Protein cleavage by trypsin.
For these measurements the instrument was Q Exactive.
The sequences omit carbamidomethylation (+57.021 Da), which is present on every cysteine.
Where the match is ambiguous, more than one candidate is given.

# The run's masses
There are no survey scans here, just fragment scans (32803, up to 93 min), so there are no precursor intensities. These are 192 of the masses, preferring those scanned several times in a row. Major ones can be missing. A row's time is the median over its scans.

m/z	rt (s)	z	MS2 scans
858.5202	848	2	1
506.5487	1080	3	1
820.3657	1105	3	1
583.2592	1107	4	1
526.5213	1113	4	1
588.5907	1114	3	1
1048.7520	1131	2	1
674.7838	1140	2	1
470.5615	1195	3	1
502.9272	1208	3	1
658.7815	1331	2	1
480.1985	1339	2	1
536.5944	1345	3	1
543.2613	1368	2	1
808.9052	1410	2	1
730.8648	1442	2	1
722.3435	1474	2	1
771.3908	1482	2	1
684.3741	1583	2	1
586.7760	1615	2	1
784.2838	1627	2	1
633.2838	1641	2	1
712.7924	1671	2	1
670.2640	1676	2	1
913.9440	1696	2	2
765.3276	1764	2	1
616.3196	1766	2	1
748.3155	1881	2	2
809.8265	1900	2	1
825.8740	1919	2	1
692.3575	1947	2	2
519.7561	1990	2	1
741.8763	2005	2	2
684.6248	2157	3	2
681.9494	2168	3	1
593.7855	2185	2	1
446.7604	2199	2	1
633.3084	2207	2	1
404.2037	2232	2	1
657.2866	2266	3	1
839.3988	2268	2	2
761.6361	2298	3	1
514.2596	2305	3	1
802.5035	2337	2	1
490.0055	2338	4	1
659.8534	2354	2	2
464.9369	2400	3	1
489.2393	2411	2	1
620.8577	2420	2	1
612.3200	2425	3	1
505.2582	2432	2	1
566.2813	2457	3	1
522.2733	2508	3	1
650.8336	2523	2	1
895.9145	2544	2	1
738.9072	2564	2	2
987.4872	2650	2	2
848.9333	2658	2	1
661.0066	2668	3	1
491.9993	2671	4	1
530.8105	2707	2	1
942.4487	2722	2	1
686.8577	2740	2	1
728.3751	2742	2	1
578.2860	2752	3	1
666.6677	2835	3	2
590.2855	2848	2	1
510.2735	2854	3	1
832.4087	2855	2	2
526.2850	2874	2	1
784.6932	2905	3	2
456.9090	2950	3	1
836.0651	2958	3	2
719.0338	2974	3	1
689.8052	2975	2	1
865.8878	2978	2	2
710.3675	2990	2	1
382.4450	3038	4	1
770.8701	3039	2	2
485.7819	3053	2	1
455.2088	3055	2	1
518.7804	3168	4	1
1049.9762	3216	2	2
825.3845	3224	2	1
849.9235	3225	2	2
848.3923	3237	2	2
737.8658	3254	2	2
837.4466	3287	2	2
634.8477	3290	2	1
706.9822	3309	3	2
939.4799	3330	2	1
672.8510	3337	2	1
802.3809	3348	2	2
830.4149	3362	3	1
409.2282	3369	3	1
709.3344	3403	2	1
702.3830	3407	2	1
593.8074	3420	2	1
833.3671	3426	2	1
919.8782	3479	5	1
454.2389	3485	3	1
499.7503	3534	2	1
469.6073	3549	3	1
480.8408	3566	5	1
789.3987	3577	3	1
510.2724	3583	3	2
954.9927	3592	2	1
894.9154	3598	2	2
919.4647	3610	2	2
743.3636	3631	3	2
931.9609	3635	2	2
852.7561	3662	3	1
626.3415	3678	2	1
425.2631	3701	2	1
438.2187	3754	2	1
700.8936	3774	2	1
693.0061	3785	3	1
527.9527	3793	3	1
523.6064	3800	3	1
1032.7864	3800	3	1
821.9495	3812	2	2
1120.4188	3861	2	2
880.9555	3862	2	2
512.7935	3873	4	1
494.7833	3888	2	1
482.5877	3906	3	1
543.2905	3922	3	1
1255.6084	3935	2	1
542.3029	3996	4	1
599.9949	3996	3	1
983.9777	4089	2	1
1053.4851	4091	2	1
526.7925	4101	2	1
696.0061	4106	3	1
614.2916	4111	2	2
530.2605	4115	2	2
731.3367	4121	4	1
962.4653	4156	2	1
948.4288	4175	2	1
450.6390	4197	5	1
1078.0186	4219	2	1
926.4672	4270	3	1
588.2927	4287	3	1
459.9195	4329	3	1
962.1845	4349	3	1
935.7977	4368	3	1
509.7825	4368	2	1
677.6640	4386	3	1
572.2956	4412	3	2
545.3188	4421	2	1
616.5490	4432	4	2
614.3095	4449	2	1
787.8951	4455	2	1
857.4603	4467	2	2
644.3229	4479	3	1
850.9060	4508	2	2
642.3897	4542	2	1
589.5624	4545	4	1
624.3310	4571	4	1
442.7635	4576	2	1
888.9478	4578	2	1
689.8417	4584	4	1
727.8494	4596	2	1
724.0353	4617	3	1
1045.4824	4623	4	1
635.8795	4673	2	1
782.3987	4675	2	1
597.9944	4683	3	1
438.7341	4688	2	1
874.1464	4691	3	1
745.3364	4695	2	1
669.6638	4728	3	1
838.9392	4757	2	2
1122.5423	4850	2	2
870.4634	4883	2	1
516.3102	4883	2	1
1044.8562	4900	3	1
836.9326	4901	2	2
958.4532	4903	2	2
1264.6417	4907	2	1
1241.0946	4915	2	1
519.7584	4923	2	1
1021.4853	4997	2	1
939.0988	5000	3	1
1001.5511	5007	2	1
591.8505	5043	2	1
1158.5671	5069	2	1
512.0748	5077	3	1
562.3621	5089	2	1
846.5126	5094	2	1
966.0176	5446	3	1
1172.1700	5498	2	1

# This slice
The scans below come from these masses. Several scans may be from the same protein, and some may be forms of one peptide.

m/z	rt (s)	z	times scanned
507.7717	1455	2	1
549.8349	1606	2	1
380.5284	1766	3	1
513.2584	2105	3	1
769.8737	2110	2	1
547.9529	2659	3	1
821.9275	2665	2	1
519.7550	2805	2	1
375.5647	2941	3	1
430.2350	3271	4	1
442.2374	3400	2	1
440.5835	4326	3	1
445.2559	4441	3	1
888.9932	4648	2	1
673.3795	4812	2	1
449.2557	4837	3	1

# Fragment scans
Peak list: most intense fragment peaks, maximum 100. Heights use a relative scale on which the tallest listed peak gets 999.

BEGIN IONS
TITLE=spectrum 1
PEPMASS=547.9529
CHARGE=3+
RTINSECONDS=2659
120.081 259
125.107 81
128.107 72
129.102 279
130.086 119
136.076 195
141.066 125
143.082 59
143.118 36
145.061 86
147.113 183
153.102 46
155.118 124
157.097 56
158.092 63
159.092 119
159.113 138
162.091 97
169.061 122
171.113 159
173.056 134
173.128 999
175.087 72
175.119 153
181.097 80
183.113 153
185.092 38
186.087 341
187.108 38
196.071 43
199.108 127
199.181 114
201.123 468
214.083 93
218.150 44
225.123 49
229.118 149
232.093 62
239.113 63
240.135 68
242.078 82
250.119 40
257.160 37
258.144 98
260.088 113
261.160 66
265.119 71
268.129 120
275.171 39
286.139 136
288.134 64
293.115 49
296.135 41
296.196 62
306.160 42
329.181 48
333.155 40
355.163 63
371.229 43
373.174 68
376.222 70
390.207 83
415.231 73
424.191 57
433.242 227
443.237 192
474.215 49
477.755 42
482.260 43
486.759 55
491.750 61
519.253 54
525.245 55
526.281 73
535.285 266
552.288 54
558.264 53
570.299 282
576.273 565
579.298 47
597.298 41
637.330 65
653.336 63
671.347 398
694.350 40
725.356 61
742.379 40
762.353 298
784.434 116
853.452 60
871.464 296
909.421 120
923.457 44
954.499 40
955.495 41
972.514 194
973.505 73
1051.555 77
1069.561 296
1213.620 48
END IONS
What each peak is: {"y1 +K": 147.113, "y2 +Q": 275.171, "y3 +T": 376.222, "y4 +G": 433.242, "y5 +H": 570.299, "y6 +T": 671.347, "y7 +I": 784.434, "y8 +S": 871.464, "y9 +T": 972.514, "y9^2": 486.759, "y10 +P": 1069.561, "y10^2": 535.285, "y12 +GS": 1213.620, "b2 +LS": 201.123, "y1-H2O": 129.102, "y1-NH3": 130.086, "y2-H2O": 257.160, "y2-NH3": 258.144, "y4-H2O": 415.231, "y5-H2O": 552.288, "y6-H2O": 653.336, "y8-H2O": 853.452, "y9-H2O": 954.499, "y9-NH3": 955.495, "y9-H2O^2": 477.755, "y10-H2O": 1051.555, "y10-H2O^2": 526.281, "b2-H2O": 183.113, "b3-H2O": 296.196, "a2": 173.128, "GS internal": 145.061, "SP-CO internal": 157.097, "PT-CO internal": 171.113, "DG internal": 173.056, "PT-H2O internal": 181.097, "SP internal": 185.092, "PT internal": 199.108, "LD internal": 229.118, "TH internal": 239.113, "DGS-H2O internal": 242.078, "DGS internal": 260.088, "LDG internal": 286.139, "THG internal": 296.135, "SLDG internal": 373.174, "HGTQ internal": 424.191, "PTSITH internal": 637.330}
Likeliest peptide: LSLDGSPTSITHGTQK - secure

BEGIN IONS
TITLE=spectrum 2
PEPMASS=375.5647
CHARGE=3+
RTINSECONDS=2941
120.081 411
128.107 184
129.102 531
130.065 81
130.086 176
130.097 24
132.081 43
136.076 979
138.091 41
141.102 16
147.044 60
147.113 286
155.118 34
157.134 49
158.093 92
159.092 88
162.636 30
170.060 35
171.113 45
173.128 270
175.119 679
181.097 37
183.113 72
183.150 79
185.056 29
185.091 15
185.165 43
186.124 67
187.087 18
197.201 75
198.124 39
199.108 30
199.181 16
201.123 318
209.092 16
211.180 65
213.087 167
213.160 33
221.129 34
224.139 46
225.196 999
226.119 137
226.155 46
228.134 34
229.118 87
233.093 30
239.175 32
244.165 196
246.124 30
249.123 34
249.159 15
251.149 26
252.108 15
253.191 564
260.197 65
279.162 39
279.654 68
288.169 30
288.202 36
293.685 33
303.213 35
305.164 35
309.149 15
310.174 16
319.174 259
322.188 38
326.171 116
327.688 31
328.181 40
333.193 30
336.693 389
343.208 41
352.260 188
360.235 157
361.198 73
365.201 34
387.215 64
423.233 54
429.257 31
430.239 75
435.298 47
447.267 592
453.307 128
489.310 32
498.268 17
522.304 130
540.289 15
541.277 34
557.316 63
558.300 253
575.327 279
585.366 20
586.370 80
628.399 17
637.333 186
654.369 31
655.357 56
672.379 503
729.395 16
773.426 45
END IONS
What each peak is: {"y1 +R": 175.119, "y2 +K": 303.213, "y3 +G": 360.235, "y4 +S": 447.267, "y4^2": 224.139, "y5 +Q": 575.327, "y5^2": 288.169, "y6 +P": 672.379, "y6^2": 336.693, "y7 +T": 773.426, "y7^2": 387.215, "b2 +[+26.0157]-II": 253.191, "b3 +V": 352.260, "b4 +T": 453.307, "y1-NH3": 158.093, "y3-NH3": 343.208, "y4-H2O": 429.257, "y4-NH3": 430.239, "y5-H2O": 557.316, "y5-NH3": 558.300, "y5-H2O^2": 279.162, "y5-NH3^2": 279.654, "y6-H2O": 654.369, "y6-NH3": 655.357, "y6-H2O^2": 327.688, "y6-NH3^2": 328.181, "b4-H2O": 435.298, "a2": 225.196, "TP-CO internal": 171.113, "VT-CO internal": 173.128, "TP-H2O internal": 181.097, "VT-H2O internal": 183.113, "IV-CO internal": 185.165, "GK internal": 186.124, "PQ-CO internal": 198.124, "TP internal": 199.108, "VT internal": 201.123, "IV internal": 213.160, "PQ internal": 226.119, "PQSGK internal": 498.268}
Likeliest peptide: [+26.0157]-IIVTPQSGKR - probable

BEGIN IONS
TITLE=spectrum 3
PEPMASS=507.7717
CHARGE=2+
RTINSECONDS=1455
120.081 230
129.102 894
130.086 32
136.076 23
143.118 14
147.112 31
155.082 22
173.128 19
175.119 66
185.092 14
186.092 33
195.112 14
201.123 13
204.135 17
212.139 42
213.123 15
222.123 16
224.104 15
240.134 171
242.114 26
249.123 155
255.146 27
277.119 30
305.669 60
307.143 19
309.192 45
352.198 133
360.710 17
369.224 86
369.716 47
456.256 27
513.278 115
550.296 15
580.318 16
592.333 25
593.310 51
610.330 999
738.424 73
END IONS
What each peak is: {"y1 +R": 175.119, "y3 +PP": 369.224, "y4 +S": 456.256, "y5 +G": 513.278, "y6 +P": 610.330, "y6^2": 305.669, "y7 +K": 738.424, "y7^2": 369.716, "b2 +FE": 277.119, "y2-NH3": 255.146, "y3-NH3": 352.198, "y6-NH3": 593.310, "y7-H2O^2": 360.710, "a2": 249.123, "PG internal": 155.082, "SP internal": 185.092, "PP internal": 195.112, "PGS-H2O internal": 224.104, "PGS internal": 242.114, "immonium F": 120.081}
Likeliest peptide: FEKPGSPPR - secure

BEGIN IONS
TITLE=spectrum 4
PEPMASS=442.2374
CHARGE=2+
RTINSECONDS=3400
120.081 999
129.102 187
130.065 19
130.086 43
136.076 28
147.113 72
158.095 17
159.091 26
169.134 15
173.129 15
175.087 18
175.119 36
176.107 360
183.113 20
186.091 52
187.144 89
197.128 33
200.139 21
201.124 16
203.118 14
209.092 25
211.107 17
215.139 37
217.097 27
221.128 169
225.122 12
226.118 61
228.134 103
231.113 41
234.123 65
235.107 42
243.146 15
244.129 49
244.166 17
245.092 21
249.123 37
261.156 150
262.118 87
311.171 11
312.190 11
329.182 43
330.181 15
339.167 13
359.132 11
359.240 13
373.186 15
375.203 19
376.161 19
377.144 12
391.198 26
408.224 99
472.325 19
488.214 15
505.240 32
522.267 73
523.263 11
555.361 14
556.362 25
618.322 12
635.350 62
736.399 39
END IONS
What each peak is: {"y1 +K": 147.113, "y2 +N": 261.156, "y3 +F": 408.224, "y4 +N": 522.267, "y5 +L": 635.350, "y6 +T": 736.399, "b2 +FT": 249.123, "y1-H2O": 129.102, "y1-NH3": 130.086, "y2-H2O": 243.146, "y2-NH3": 244.129, "y3-NH3": 391.198, "y4-NH3": 505.240, "y5-NH3": 618.322, "b2-H2O": 231.113, "a2": 221.128, "TL-CO internal": 187.144, "TL-H2O internal": 197.128, "LN-CO internal": 200.139, "TL internal": 215.139, "LN internal": 228.134, "NF-CO internal": 234.123, "NF internal": 262.118, "TLN-H2O internal": 311.171, "TLN internal": 329.182, "LNF internal": 375.203, "NFN internal": 376.161, "immonium F": 120.081}
Likeliest peptide: FTLNFNK - secure

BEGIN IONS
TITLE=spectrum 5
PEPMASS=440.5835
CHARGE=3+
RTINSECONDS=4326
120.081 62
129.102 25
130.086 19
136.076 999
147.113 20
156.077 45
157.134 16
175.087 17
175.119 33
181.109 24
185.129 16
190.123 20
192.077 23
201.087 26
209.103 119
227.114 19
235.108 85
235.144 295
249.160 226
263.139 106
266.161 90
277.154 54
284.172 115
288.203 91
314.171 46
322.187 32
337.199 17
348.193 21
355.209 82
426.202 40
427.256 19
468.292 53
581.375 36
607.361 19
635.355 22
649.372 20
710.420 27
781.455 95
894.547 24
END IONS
What each peak is: {"y1 +K": 147.113, "y2 +H": 284.172, "y3 +A": 355.209, "y4 +L": 468.292, "y5 +L": 581.375, "y6 +E": 710.420, "y7 +A": 781.455, "y8 +I": 894.547, "b2 +YV": 263.139, "b3 +Y": 426.202, "y1-H2O": 129.102, "y1-NH3": 130.086, "y2-H2O": 266.161, "y3-H2O": 337.199, "a2": 235.144, "IA-CO internal": 157.134, "AH-CO internal": 181.109, "IA internal": 185.129, "AE internal": 201.087, "AH internal": 209.103, "YI-CO internal": 249.160, "YI internal": 277.154, "IAE internal": 314.171, "LAH internal": 322.187, "YIA internal": 348.193, "IAEL internal": 427.256, "immonium Y": 136.076}
Likeliest peptide: YVYIAELLAHK - secure

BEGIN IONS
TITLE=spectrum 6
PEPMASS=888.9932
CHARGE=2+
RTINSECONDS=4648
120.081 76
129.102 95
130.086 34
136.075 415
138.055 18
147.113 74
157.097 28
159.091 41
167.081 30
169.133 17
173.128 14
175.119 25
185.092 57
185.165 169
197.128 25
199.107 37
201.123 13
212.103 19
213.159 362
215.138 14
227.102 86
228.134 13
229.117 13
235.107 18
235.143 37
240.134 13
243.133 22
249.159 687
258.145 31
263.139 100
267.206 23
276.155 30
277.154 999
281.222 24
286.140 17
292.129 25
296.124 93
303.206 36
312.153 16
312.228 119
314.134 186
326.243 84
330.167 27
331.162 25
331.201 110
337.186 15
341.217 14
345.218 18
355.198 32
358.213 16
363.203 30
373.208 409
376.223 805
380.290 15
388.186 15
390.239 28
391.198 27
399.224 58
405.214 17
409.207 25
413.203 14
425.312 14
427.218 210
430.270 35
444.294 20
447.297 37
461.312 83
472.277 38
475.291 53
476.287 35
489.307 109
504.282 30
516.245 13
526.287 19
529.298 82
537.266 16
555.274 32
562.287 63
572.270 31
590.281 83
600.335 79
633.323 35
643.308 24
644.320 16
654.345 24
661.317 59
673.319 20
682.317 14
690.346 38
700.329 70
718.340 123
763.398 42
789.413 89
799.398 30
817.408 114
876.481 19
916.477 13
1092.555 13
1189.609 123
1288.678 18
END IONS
What each peak is: {"y1 +K": 147.113, "y2 +E": 276.155, "y3 +P": 373.208, "y4 +V": 472.277, "y5 +G": 529.298, "y6 +A": 600.335, "y7 +Y": 763.398, "y8 +L": 876.481, "y10 +SE": 1092.555, "y11 +P": 1189.609, "y12 +V": 1288.678, "b2 +YI": 277.154, "b3 +V": 376.223, "b4 +L": 489.307, "y1-H2O": 129.102, "y1-NH3": 130.086, "y2-H2O": 258.145, "y3-H2O": 355.198, "b3-H2O": 358.213, "a2": 249.159, "a4": 461.312, "GV internal": 157.097, "PS-H2O internal": 167.081, "VP-CO internal": 169.133, "PS internal": 185.092, "IV-CO internal": 185.165, "VP internal": 197.128, "PE-CO internal": 199.107, "IV internal": 213.159, "EL-CO internal": 215.138, "PE internal": 227.102, "AGV internal": 228.134, "YA internal": 235.107, "EL internal": 243.133, "YAG internal": 292.129, "PSE-H2O internal": 296.124, "SEL-H2O internal": 312.153, "VLV internal": 312.228, "PSE internal": 314.134, "IVL internal": 326.243, "SEL internal": 330.167, "YAGV internal": 391.198, "LYAG internal": 405.214, "VPSE internal": 413.203, "IVLV internal": 425.312, "PSEL internal": 427.218, "PSELY internal": 590.281, "PSELYA internal": 661.317, "immonium Y": 136.075}
Likeliest peptide: YIVLVPSELYAGVPEK - secure

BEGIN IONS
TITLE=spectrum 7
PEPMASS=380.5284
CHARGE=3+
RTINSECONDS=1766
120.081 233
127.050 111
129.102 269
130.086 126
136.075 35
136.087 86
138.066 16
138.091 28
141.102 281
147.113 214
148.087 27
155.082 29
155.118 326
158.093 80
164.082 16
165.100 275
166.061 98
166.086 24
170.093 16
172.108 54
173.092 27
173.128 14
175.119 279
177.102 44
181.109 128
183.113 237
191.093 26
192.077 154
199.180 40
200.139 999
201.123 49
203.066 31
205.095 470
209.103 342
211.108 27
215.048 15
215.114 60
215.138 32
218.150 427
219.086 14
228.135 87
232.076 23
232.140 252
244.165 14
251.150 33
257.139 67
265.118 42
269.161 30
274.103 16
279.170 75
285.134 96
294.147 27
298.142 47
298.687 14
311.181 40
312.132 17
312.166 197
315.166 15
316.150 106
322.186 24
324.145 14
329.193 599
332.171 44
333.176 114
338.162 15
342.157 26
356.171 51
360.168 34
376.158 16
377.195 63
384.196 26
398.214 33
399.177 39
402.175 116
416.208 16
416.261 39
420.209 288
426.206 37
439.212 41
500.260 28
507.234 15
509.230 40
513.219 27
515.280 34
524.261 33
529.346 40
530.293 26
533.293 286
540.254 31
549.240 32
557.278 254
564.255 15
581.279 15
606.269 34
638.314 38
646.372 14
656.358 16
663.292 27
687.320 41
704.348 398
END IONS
What each peak is: {"y1 +R": 175.119, "y2 +G": 232.140, "y3 +P": 329.193, "y3^2": 165.100, "y5 +GN": 500.260, "y6 +G": 557.278, "y7 +F": 704.348, "b2 +NI": 228.135, "y1-NH3": 158.093, "y2-NH3": 215.114, "y3-H2O": 311.181, "y3-NH3": 312.166, "y4-NH3": 426.206, "y6-NH3": 540.254, "y7-NH3": 687.320, "b2-NH3": 211.108, "a2": 200.139, "IAH internal": 322.186, "HFG internal": 342.157, "AHF internal": 356.171, "FGGN internal": 376.158, "HFGG internal": 399.177, "immonium F": 120.081}
Likeliest peptide: NIAHFGGNPGR - secure

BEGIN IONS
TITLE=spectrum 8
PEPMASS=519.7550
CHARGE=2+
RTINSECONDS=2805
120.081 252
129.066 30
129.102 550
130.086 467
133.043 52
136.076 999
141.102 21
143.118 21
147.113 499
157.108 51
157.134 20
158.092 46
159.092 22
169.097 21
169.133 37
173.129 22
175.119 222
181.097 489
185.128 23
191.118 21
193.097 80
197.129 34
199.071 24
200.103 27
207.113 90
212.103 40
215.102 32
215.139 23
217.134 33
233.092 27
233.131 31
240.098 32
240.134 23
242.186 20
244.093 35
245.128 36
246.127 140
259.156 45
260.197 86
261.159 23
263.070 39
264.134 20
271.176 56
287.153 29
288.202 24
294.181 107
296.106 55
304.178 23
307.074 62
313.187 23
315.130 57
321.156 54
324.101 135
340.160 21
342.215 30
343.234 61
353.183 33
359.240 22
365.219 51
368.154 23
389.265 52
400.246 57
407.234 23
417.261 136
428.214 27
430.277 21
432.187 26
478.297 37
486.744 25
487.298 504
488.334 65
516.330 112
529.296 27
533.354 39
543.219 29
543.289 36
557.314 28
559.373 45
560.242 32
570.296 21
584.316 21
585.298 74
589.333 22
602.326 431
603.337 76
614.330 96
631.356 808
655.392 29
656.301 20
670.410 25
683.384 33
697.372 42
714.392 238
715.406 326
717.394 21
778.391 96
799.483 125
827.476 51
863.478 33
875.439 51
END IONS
What each peak is: {"y1 +R": 175.119, "y3 +LA": 359.240, "y6 +GEG": 602.326, "y7 +L": 715.406, "y8 +C": 875.439, "b2 +YC": 324.101, "y1-H2O": 157.108, "y1-NH3": 158.092, "y3-NH3": 342.215, "y6-H2O": 584.316, "y6-NH3": 585.298, "a2": 296.106, "GEG internal": 244.093, "immonium C(cam)": 133.043, "immonium Y": 136.076}
Likeliest peptide: YCLGEGLAR - favoured

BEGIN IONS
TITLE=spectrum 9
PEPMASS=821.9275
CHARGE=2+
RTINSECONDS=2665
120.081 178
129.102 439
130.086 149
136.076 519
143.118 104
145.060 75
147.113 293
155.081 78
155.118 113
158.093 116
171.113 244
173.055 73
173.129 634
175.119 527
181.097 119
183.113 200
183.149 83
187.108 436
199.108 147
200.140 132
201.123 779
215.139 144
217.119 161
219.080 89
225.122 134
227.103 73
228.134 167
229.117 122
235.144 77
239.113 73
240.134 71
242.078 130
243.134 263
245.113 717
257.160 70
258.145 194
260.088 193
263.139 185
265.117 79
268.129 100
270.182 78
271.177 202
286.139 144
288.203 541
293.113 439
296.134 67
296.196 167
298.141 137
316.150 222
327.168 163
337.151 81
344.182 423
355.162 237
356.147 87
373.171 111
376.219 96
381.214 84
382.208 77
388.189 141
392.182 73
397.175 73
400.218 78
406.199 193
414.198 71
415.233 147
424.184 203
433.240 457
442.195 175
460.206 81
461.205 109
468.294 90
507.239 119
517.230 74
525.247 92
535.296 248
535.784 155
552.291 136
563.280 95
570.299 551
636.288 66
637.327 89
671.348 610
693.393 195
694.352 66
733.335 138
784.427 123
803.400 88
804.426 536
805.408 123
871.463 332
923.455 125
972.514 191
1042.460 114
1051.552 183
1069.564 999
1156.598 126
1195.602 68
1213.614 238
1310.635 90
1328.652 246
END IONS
What each peak is: {"y1 +K": 147.113, "y3 +TQ": 376.219, "y4 +G": 433.240, "y5 +H": 570.299, "y6 +T": 671.348, "y7 +I": 784.427, "y8 +S": 871.463, "y9 +T": 972.514, "y10 +P": 1069.564, "y11 +S": 1156.598, "y12 +G": 1213.614, "y13 +D": 1328.652, "b2 +LS": 201.123, "y1-H2O": 129.102, "y1-NH3": 130.086, "y2-H2O": 257.160, "y2-NH3": 258.145, "y4-H2O": 415.233, "y5-H2O": 552.291, "y10-H2O": 1051.552, "y12-H2O": 1195.602, "y13-H2O": 1310.635, "b2-H2O": 183.113, "b3-H2O": 296.196, "a2": 173.129, "DGS-H2O internal": 242.078, "DGS internal": 260.088, "LDG internal": 286.139, "THG internal": 296.134, "SLD-H2O internal": 298.141, "SLD internal": 316.150, "SLDG internal": 373.171, "PTSITH internal": 637.327}
Likeliest peptide: LSLDGSPTSITHGTQK with an M+1 precursor - secure

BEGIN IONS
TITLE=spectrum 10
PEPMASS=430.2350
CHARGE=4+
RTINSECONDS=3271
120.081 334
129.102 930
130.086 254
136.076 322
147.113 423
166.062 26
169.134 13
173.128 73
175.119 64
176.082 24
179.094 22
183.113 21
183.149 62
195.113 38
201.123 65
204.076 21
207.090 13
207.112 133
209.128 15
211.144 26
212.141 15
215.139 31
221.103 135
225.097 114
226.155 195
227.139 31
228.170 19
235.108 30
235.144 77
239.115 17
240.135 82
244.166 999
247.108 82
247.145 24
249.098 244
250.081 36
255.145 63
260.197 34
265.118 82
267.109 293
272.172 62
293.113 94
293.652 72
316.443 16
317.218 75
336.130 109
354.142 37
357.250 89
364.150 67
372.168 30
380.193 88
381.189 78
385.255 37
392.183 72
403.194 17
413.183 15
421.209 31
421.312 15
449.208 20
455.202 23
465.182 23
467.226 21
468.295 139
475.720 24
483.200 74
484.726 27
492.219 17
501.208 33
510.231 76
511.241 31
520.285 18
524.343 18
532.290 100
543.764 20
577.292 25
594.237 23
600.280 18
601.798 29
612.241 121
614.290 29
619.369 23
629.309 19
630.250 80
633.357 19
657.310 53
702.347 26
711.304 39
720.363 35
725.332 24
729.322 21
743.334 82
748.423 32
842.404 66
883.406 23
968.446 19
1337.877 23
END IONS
What each peak is: {"y1 +K": 147.113, "y2 +P": 244.166, "y3 +L": 357.250, "y6 +EYV": 748.423, "b3 +IEH": 380.193, "b4 +S": 467.226, "b5 +F": 614.290, "b6 +E": 743.334, "b6^2": 372.168, "b7 +V": 842.404, "y1-H2O": 129.102, "y1-NH3": 130.086, "y2-H2O": 226.155, "y2-NH3": 227.139, "b6-H2O": 725.332, "a2": 215.139, "EHS-H2O internal": 336.130, "EHS internal": 354.142, "SFE internal": 364.150, "EYV internal": 392.183, "KEY-H2O internal": 403.194, "KEY internal": 421.209, "EHSF internal": 501.208, "immonium F": 120.081, "immonium Y": 136.076}
Likeliest peptide: IEHSFEVKEYVLPK - secure
Likely also present: HSGVEFVM[+15.9949]IPR (3+), giving y1 175.119, b2 225.097, y2 272.172, b4 381.189, y3 385.255, b5 510.231, y4 532.290

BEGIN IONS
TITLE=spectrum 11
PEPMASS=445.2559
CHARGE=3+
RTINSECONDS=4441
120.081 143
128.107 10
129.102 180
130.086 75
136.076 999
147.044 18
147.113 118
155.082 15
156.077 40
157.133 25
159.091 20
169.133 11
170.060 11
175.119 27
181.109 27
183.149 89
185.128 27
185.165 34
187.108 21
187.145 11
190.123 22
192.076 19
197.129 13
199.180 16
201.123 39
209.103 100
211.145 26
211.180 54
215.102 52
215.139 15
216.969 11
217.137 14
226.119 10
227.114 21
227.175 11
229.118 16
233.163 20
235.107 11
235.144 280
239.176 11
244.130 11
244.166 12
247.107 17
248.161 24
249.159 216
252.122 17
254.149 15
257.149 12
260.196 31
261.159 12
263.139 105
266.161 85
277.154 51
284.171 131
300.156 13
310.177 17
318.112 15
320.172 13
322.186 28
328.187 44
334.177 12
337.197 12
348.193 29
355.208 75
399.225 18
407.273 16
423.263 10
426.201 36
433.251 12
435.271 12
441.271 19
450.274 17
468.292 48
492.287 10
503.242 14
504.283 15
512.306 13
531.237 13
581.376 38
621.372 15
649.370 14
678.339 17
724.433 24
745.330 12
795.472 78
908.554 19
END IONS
Compared with scan 5, the neutral mass is about 14.02 Da heavier. The peaks in common include that scan's b2, b3, y1, y2, y3, y4 and y5. Moved by the same mass: that scan's y6 to 724.433, y7 to 795.472, y8 to 908.554.
What each peak is: {"y1 +K": 147.113, "y2 +H": 284.171, "y3 +A": 355.208, "y4 +L": 468.292, "y5 +L": 581.376, "y6 +E[+14.0157]": 724.433, "y7 +A": 795.472, "y8 +I": 908.554, "b2 +YV": 263.139, "b3 +Y": 426.201, "y1-H2O": 129.102, "y1-NH3": 130.086, "y2-H2O": 266.161, "y3-H2O": 337.197, "a2": 235.144, "IA-CO internal": 157.133, "AH-CO internal": 181.109, "IA internal": 185.128, "AE[+14.0157]-CO internal": 187.108, "LL-CO internal": 199.180, "AH internal": 209.103, "AE[+14.0157] internal": 215.102, "LL internal": 227.175, "YI-CO internal": 249.159, "E[+14.0157]L internal": 257.149, "YI internal": 277.154, "IAE[+14.0157]-H2O internal": 310.177, "LAH internal": 322.186, "IAE[+14.0157] internal": 328.187, "YIA internal": 348.193, "LLAH internal": 435.271, "IAE[+14.0157]L internal": 441.271, "immonium Y": 136.076}
Likeliest peptide: YVYIAE[+14.0157]LLAHK - probable

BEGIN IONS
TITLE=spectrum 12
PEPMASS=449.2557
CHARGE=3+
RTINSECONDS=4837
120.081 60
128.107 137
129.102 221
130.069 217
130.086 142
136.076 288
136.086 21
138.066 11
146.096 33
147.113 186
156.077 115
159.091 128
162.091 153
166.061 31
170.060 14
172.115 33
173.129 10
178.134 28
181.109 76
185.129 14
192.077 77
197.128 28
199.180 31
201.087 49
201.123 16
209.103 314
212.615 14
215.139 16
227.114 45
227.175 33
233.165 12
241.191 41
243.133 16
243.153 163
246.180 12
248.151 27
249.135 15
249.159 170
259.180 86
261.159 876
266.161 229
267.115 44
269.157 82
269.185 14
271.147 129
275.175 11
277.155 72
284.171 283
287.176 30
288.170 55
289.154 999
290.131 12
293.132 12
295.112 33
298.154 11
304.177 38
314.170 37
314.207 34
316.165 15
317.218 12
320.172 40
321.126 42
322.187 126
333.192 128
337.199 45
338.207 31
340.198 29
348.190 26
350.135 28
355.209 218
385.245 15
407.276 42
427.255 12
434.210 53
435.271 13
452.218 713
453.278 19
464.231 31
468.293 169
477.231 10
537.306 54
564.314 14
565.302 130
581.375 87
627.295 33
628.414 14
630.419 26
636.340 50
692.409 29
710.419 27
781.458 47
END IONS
Against scan 5, the neutral mass is about 26.02 Da heavier. The peaks in common include that scan's y1, y2, y3, y4, y5, y6 and y7. Moved by the same mass: that scan's b2 to 289.154, b3 to 452.218.
What each peak is: {"y1 +K": 147.113, "y2 +H": 284.171, "y3 +A": 355.209, "y4 +L": 468.293, "y5 +L": 581.375, "y6 +E": 710.419, "y7 +A": 781.458, "b2 +[+26.0157]-YV": 289.154, "b3 +Y": 452.218, "b4 +I": 565.302, "b5 +A": 636.340, "y1-H2O": 129.102, "y1-NH3": 130.086, "y2-H2O": 266.161, "y3-H2O": 337.199, "y6-H2O": 692.409, "b2-H2O": 271.147, "b3-H2O": 434.210, "a1": 162.091, "a2": 261.159, "a4": 537.306, "AH-CO internal": 181.109, "IA internal": 185.129, "LL-CO internal": 199.180, "AE internal": 201.087, "AH internal": 209.103, "EL-CO internal": 215.139, "LL internal": 227.175, "EL internal": 243.133, "YI-CO internal": 249.159, "YI internal": 277.155, "IAE internal": 314.170, "LAH internal": 322.187, "YIA internal": 348.190, "IAEL internal": 427.255, "LLAH internal": 435.271, "YIAE internal": 477.231, "immonium Y": 136.076}
Likeliest peptide: [+26.0157]-YVYIAELLAHK - probable

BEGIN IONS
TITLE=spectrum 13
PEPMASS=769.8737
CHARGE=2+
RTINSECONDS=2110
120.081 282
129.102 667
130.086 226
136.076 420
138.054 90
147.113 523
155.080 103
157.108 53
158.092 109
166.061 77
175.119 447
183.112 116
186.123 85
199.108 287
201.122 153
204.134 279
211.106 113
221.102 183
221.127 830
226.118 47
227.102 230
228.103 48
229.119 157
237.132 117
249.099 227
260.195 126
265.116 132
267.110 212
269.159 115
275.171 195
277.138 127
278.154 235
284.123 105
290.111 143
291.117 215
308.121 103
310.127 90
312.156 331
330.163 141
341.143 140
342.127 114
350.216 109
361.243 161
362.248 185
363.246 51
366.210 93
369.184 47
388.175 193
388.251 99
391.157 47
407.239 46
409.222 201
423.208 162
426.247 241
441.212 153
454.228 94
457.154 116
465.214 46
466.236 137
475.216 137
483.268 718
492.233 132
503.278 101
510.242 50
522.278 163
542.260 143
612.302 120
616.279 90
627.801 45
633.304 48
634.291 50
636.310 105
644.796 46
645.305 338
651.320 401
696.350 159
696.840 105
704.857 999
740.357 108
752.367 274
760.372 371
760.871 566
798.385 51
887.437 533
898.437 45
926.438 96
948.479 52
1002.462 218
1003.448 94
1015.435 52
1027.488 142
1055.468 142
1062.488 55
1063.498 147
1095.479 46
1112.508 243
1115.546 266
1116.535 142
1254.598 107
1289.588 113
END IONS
What each peak is: {"y1 +R": 175.119, "y4 +PPG": 426.247, "y5 +G": 483.268, "y6 +E": 612.302, "y7 +Q": 740.357, "y8 +F": 887.437, "y9 +D": 1002.462, "y10 +L": 1115.546, "y12^2 +HR": 704.857, "b2 +EH": 267.110, "b3 +R": 423.208, "b5 +LD": 651.320, "b6 +F": 798.385, "b7 +Q": 926.438, "b9 +EG": 1112.508, "y1-H2O": 157.108, "y1-NH3": 158.092, "y4-NH3": 409.222, "y5-NH3": 466.236, "y12-NH3^2": 696.350, "b2-H2O": 249.099, "b5-H2O": 633.304, "b5-NH3": 634.291, "b9-NH3": 1095.479, "b11-NH3": 1289.588, "b11-H2O^2": 644.796, "b11-NH3^2": 645.305, "parent-H2O^2": 760.372, "parent-NH3^2": 760.871, "GP internal": 155.080, "LD-CO internal": 201.122, "LD internal": 229.119, "EGP internal": 284.123, "HRLD internal": 522.278, "immonium F": 120.081}
Likeliest peptide: EHRLDFQEGPPGR with an M+1 precursor - probable

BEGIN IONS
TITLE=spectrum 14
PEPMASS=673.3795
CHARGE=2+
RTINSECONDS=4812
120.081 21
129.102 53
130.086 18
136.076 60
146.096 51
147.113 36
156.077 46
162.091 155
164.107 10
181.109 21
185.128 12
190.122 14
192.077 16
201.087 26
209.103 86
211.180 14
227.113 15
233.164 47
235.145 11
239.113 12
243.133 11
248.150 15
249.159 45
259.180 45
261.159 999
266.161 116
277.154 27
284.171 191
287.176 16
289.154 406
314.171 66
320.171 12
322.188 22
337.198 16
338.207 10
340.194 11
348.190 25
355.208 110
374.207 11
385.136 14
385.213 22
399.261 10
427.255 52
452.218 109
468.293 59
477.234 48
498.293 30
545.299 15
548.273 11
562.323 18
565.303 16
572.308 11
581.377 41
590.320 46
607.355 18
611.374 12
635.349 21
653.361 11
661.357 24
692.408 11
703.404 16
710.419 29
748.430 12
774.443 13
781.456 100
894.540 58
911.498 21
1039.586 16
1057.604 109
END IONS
Same neutral mass as scan 12, in a different charge state and at about the same time. The peaks in common include that scan's b4, y1, y2, y3, y4, y5, y6 and y7.
What each peak is: {"y1 +K": 147.113, "y2 +H": 284.171, "y3 +A": 355.208, "y4 +L": 468.293, "y5 +L": 581.377, "y6 +E": 710.419, "y7 +A": 781.456, "y8 +I": 894.540, "y9 +Y": 1057.604, "b2 +[+26.0157]-YV": 289.154, "b3 +Y": 452.218, "b4 +I": 565.303, "y1-H2O": 129.102, "y1-NH3": 130.086, "y2-H2O": 266.161, "y3-H2O": 337.198, "y6-H2O": 692.408, "y9-H2O": 1039.586, "a1": 162.091, "a2": 261.159, "AH-CO internal": 181.109, "IA internal": 185.128, "AE internal": 201.087, "AH internal": 209.103, "EL internal": 243.133, "YI-CO internal": 249.159, "YI internal": 277.154, "IAE internal": 314.171, "LAH internal": 322.188, "YIA internal": 348.190, "IAEL internal": 427.255, "YIAE internal": 477.234, "immonium Y": 136.076}
Likeliest peptide: [+26.0157]-YVYIAELLAHK - favoured

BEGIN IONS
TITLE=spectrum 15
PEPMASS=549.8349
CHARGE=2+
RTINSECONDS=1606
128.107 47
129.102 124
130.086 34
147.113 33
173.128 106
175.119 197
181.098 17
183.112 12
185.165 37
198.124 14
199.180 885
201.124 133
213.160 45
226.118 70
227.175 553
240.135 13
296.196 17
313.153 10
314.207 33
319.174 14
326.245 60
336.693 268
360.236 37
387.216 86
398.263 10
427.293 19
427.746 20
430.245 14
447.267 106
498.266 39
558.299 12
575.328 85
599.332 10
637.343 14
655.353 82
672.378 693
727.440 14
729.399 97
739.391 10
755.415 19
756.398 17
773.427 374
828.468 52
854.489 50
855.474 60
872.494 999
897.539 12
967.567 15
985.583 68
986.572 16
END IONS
Compared with scan 2, the neutral mass is about 26.02 Da lighter. The peaks in common include that scan's y1, y3, y4, y5, y6, y6^2, y7 and y7^2. Shifted by that mass: that scan's b2 to 227.175, b3 to 326.245, b4 to 427.293.
What each peak is: {"y1 +R": 175.119, "y3 +GK": 360.236, "y4 +S": 447.267, "y5 +Q": 575.328, "y6 +P": 672.378, "y6^2": 336.693, "y7 +T": 773.427, "y7^2": 387.216, "y8 +V": 872.494, "y9 +I": 985.583, "b2 +II": 227.175, "b3 +V": 326.245, "b4 +T": 427.293, "y4-NH3": 430.245, "y5-NH3": 558.299, "y6-NH3": 655.353, "y7-H2O": 755.415, "y7-NH3": 756.398, "y8-H2O": 854.489, "y8-NH3": 855.474, "y8-H2O^2": 427.746, "y9-H2O": 967.567, "a2": 199.180, "VT-CO internal": 173.128, "VT-H2O internal": 183.112, "IV-CO internal": 185.165, "PQ-CO internal": 198.124, "VT internal": 201.124, "IV internal": 213.160, "PQ internal": 226.118, "IVT-H2O internal": 296.196, "PQS internal": 313.153, "IVT internal": 314.207, "PQSGK internal": 498.266}
Likeliest peptide: IIVTPQSGKR - secure

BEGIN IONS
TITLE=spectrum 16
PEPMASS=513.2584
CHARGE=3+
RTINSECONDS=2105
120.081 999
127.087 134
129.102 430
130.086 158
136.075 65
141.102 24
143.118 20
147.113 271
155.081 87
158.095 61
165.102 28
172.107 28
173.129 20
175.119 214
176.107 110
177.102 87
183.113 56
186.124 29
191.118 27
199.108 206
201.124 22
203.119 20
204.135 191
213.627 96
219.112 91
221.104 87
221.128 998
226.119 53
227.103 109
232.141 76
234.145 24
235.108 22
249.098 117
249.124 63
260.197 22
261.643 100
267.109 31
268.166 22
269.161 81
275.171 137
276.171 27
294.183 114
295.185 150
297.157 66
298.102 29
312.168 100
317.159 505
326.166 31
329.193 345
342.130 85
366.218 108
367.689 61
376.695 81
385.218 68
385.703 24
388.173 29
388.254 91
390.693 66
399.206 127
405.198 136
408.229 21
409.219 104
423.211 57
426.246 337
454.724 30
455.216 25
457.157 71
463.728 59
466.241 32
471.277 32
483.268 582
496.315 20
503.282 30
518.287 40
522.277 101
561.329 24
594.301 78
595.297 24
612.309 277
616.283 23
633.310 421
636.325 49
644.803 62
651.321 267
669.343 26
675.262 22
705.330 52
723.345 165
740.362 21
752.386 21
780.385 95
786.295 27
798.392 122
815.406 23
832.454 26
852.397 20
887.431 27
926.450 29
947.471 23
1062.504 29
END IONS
What each peak is: {"y1 +R": 175.119, "y2 +G": 232.141, "y3 +P": 329.193, "y3^2": 165.102, "y4 +P": 426.246, "y4^2": 213.627, "y5 +G": 483.268, "y6 +E": 612.309, "y7 +Q": 740.362, "y8 +F": 887.431, "y11^2 +RLD": 636.325, "b2 +EH": 267.109, "b3 +R": 423.211, "b5 +LD": 651.321, "b5^2": 326.166, "b6 +F": 798.392, "b7 +Q": 926.450, "b7^2": 463.728, "y1-NH3": 158.095, "y3-NH3": 312.168, "y4-NH3": 409.219, "y5-NH3": 466.241, "y6-H2O": 594.301, "y7-NH3": 723.345, "b2-H2O": 249.098, "b3-H2O": 405.198, "b4-H2O": 518.287, "b5-H2O": 633.310, "b5-H2O^2": 317.159, "b6-H2O": 780.385, "b6-H2O^2": 390.693, "b7-H2O^2": 454.724, "b7-NH3^2": 455.216, "b11-H2O^2": 644.803, "GP-CO internal": 127.087, "GP internal": 155.081, "RLD internal": 385.218, "HRLD internal": 522.277, "immonium F": 120.081}
Likeliest peptide: EHRLDFQEGPPGR - probable
Likely also present: TFPEDDSNKDLAGK (3+), giving y1 147.113, y2 204.135, b2 249.124, y3 275.171, y4 388.254, y5 503.282, y8 832.454, y10 1062.504

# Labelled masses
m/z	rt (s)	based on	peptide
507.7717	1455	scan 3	FEKPGSPPR
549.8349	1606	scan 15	IIVTPQSGKR
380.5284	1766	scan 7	NIAHFGGNPGR
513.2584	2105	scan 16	EHRLDFQEGPPGR
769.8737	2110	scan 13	EHRLDFQEGPPGR with an M+1 precursor
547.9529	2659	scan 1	LSLDGSPTSITHGTQK
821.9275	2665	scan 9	LSLDGSPTSITHGTQK with an M+1 precursor
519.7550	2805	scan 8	YCLGEGLAR (uncertain)
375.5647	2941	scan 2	[+26.0157]-IIVTPQSGKR
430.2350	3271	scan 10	IEHSFEVKEYVLPK
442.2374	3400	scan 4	FTLNFNK
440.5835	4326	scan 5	YVYIAELLAHK
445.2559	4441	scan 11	YVYIAE[+14.0157]LLAHK
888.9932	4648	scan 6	YIVLVPSELYAGVPEK
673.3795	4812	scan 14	[+26.0157]-YVYIAELLAHK (uncertain)
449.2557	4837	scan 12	[+26.0157]-YVYIAELLAHK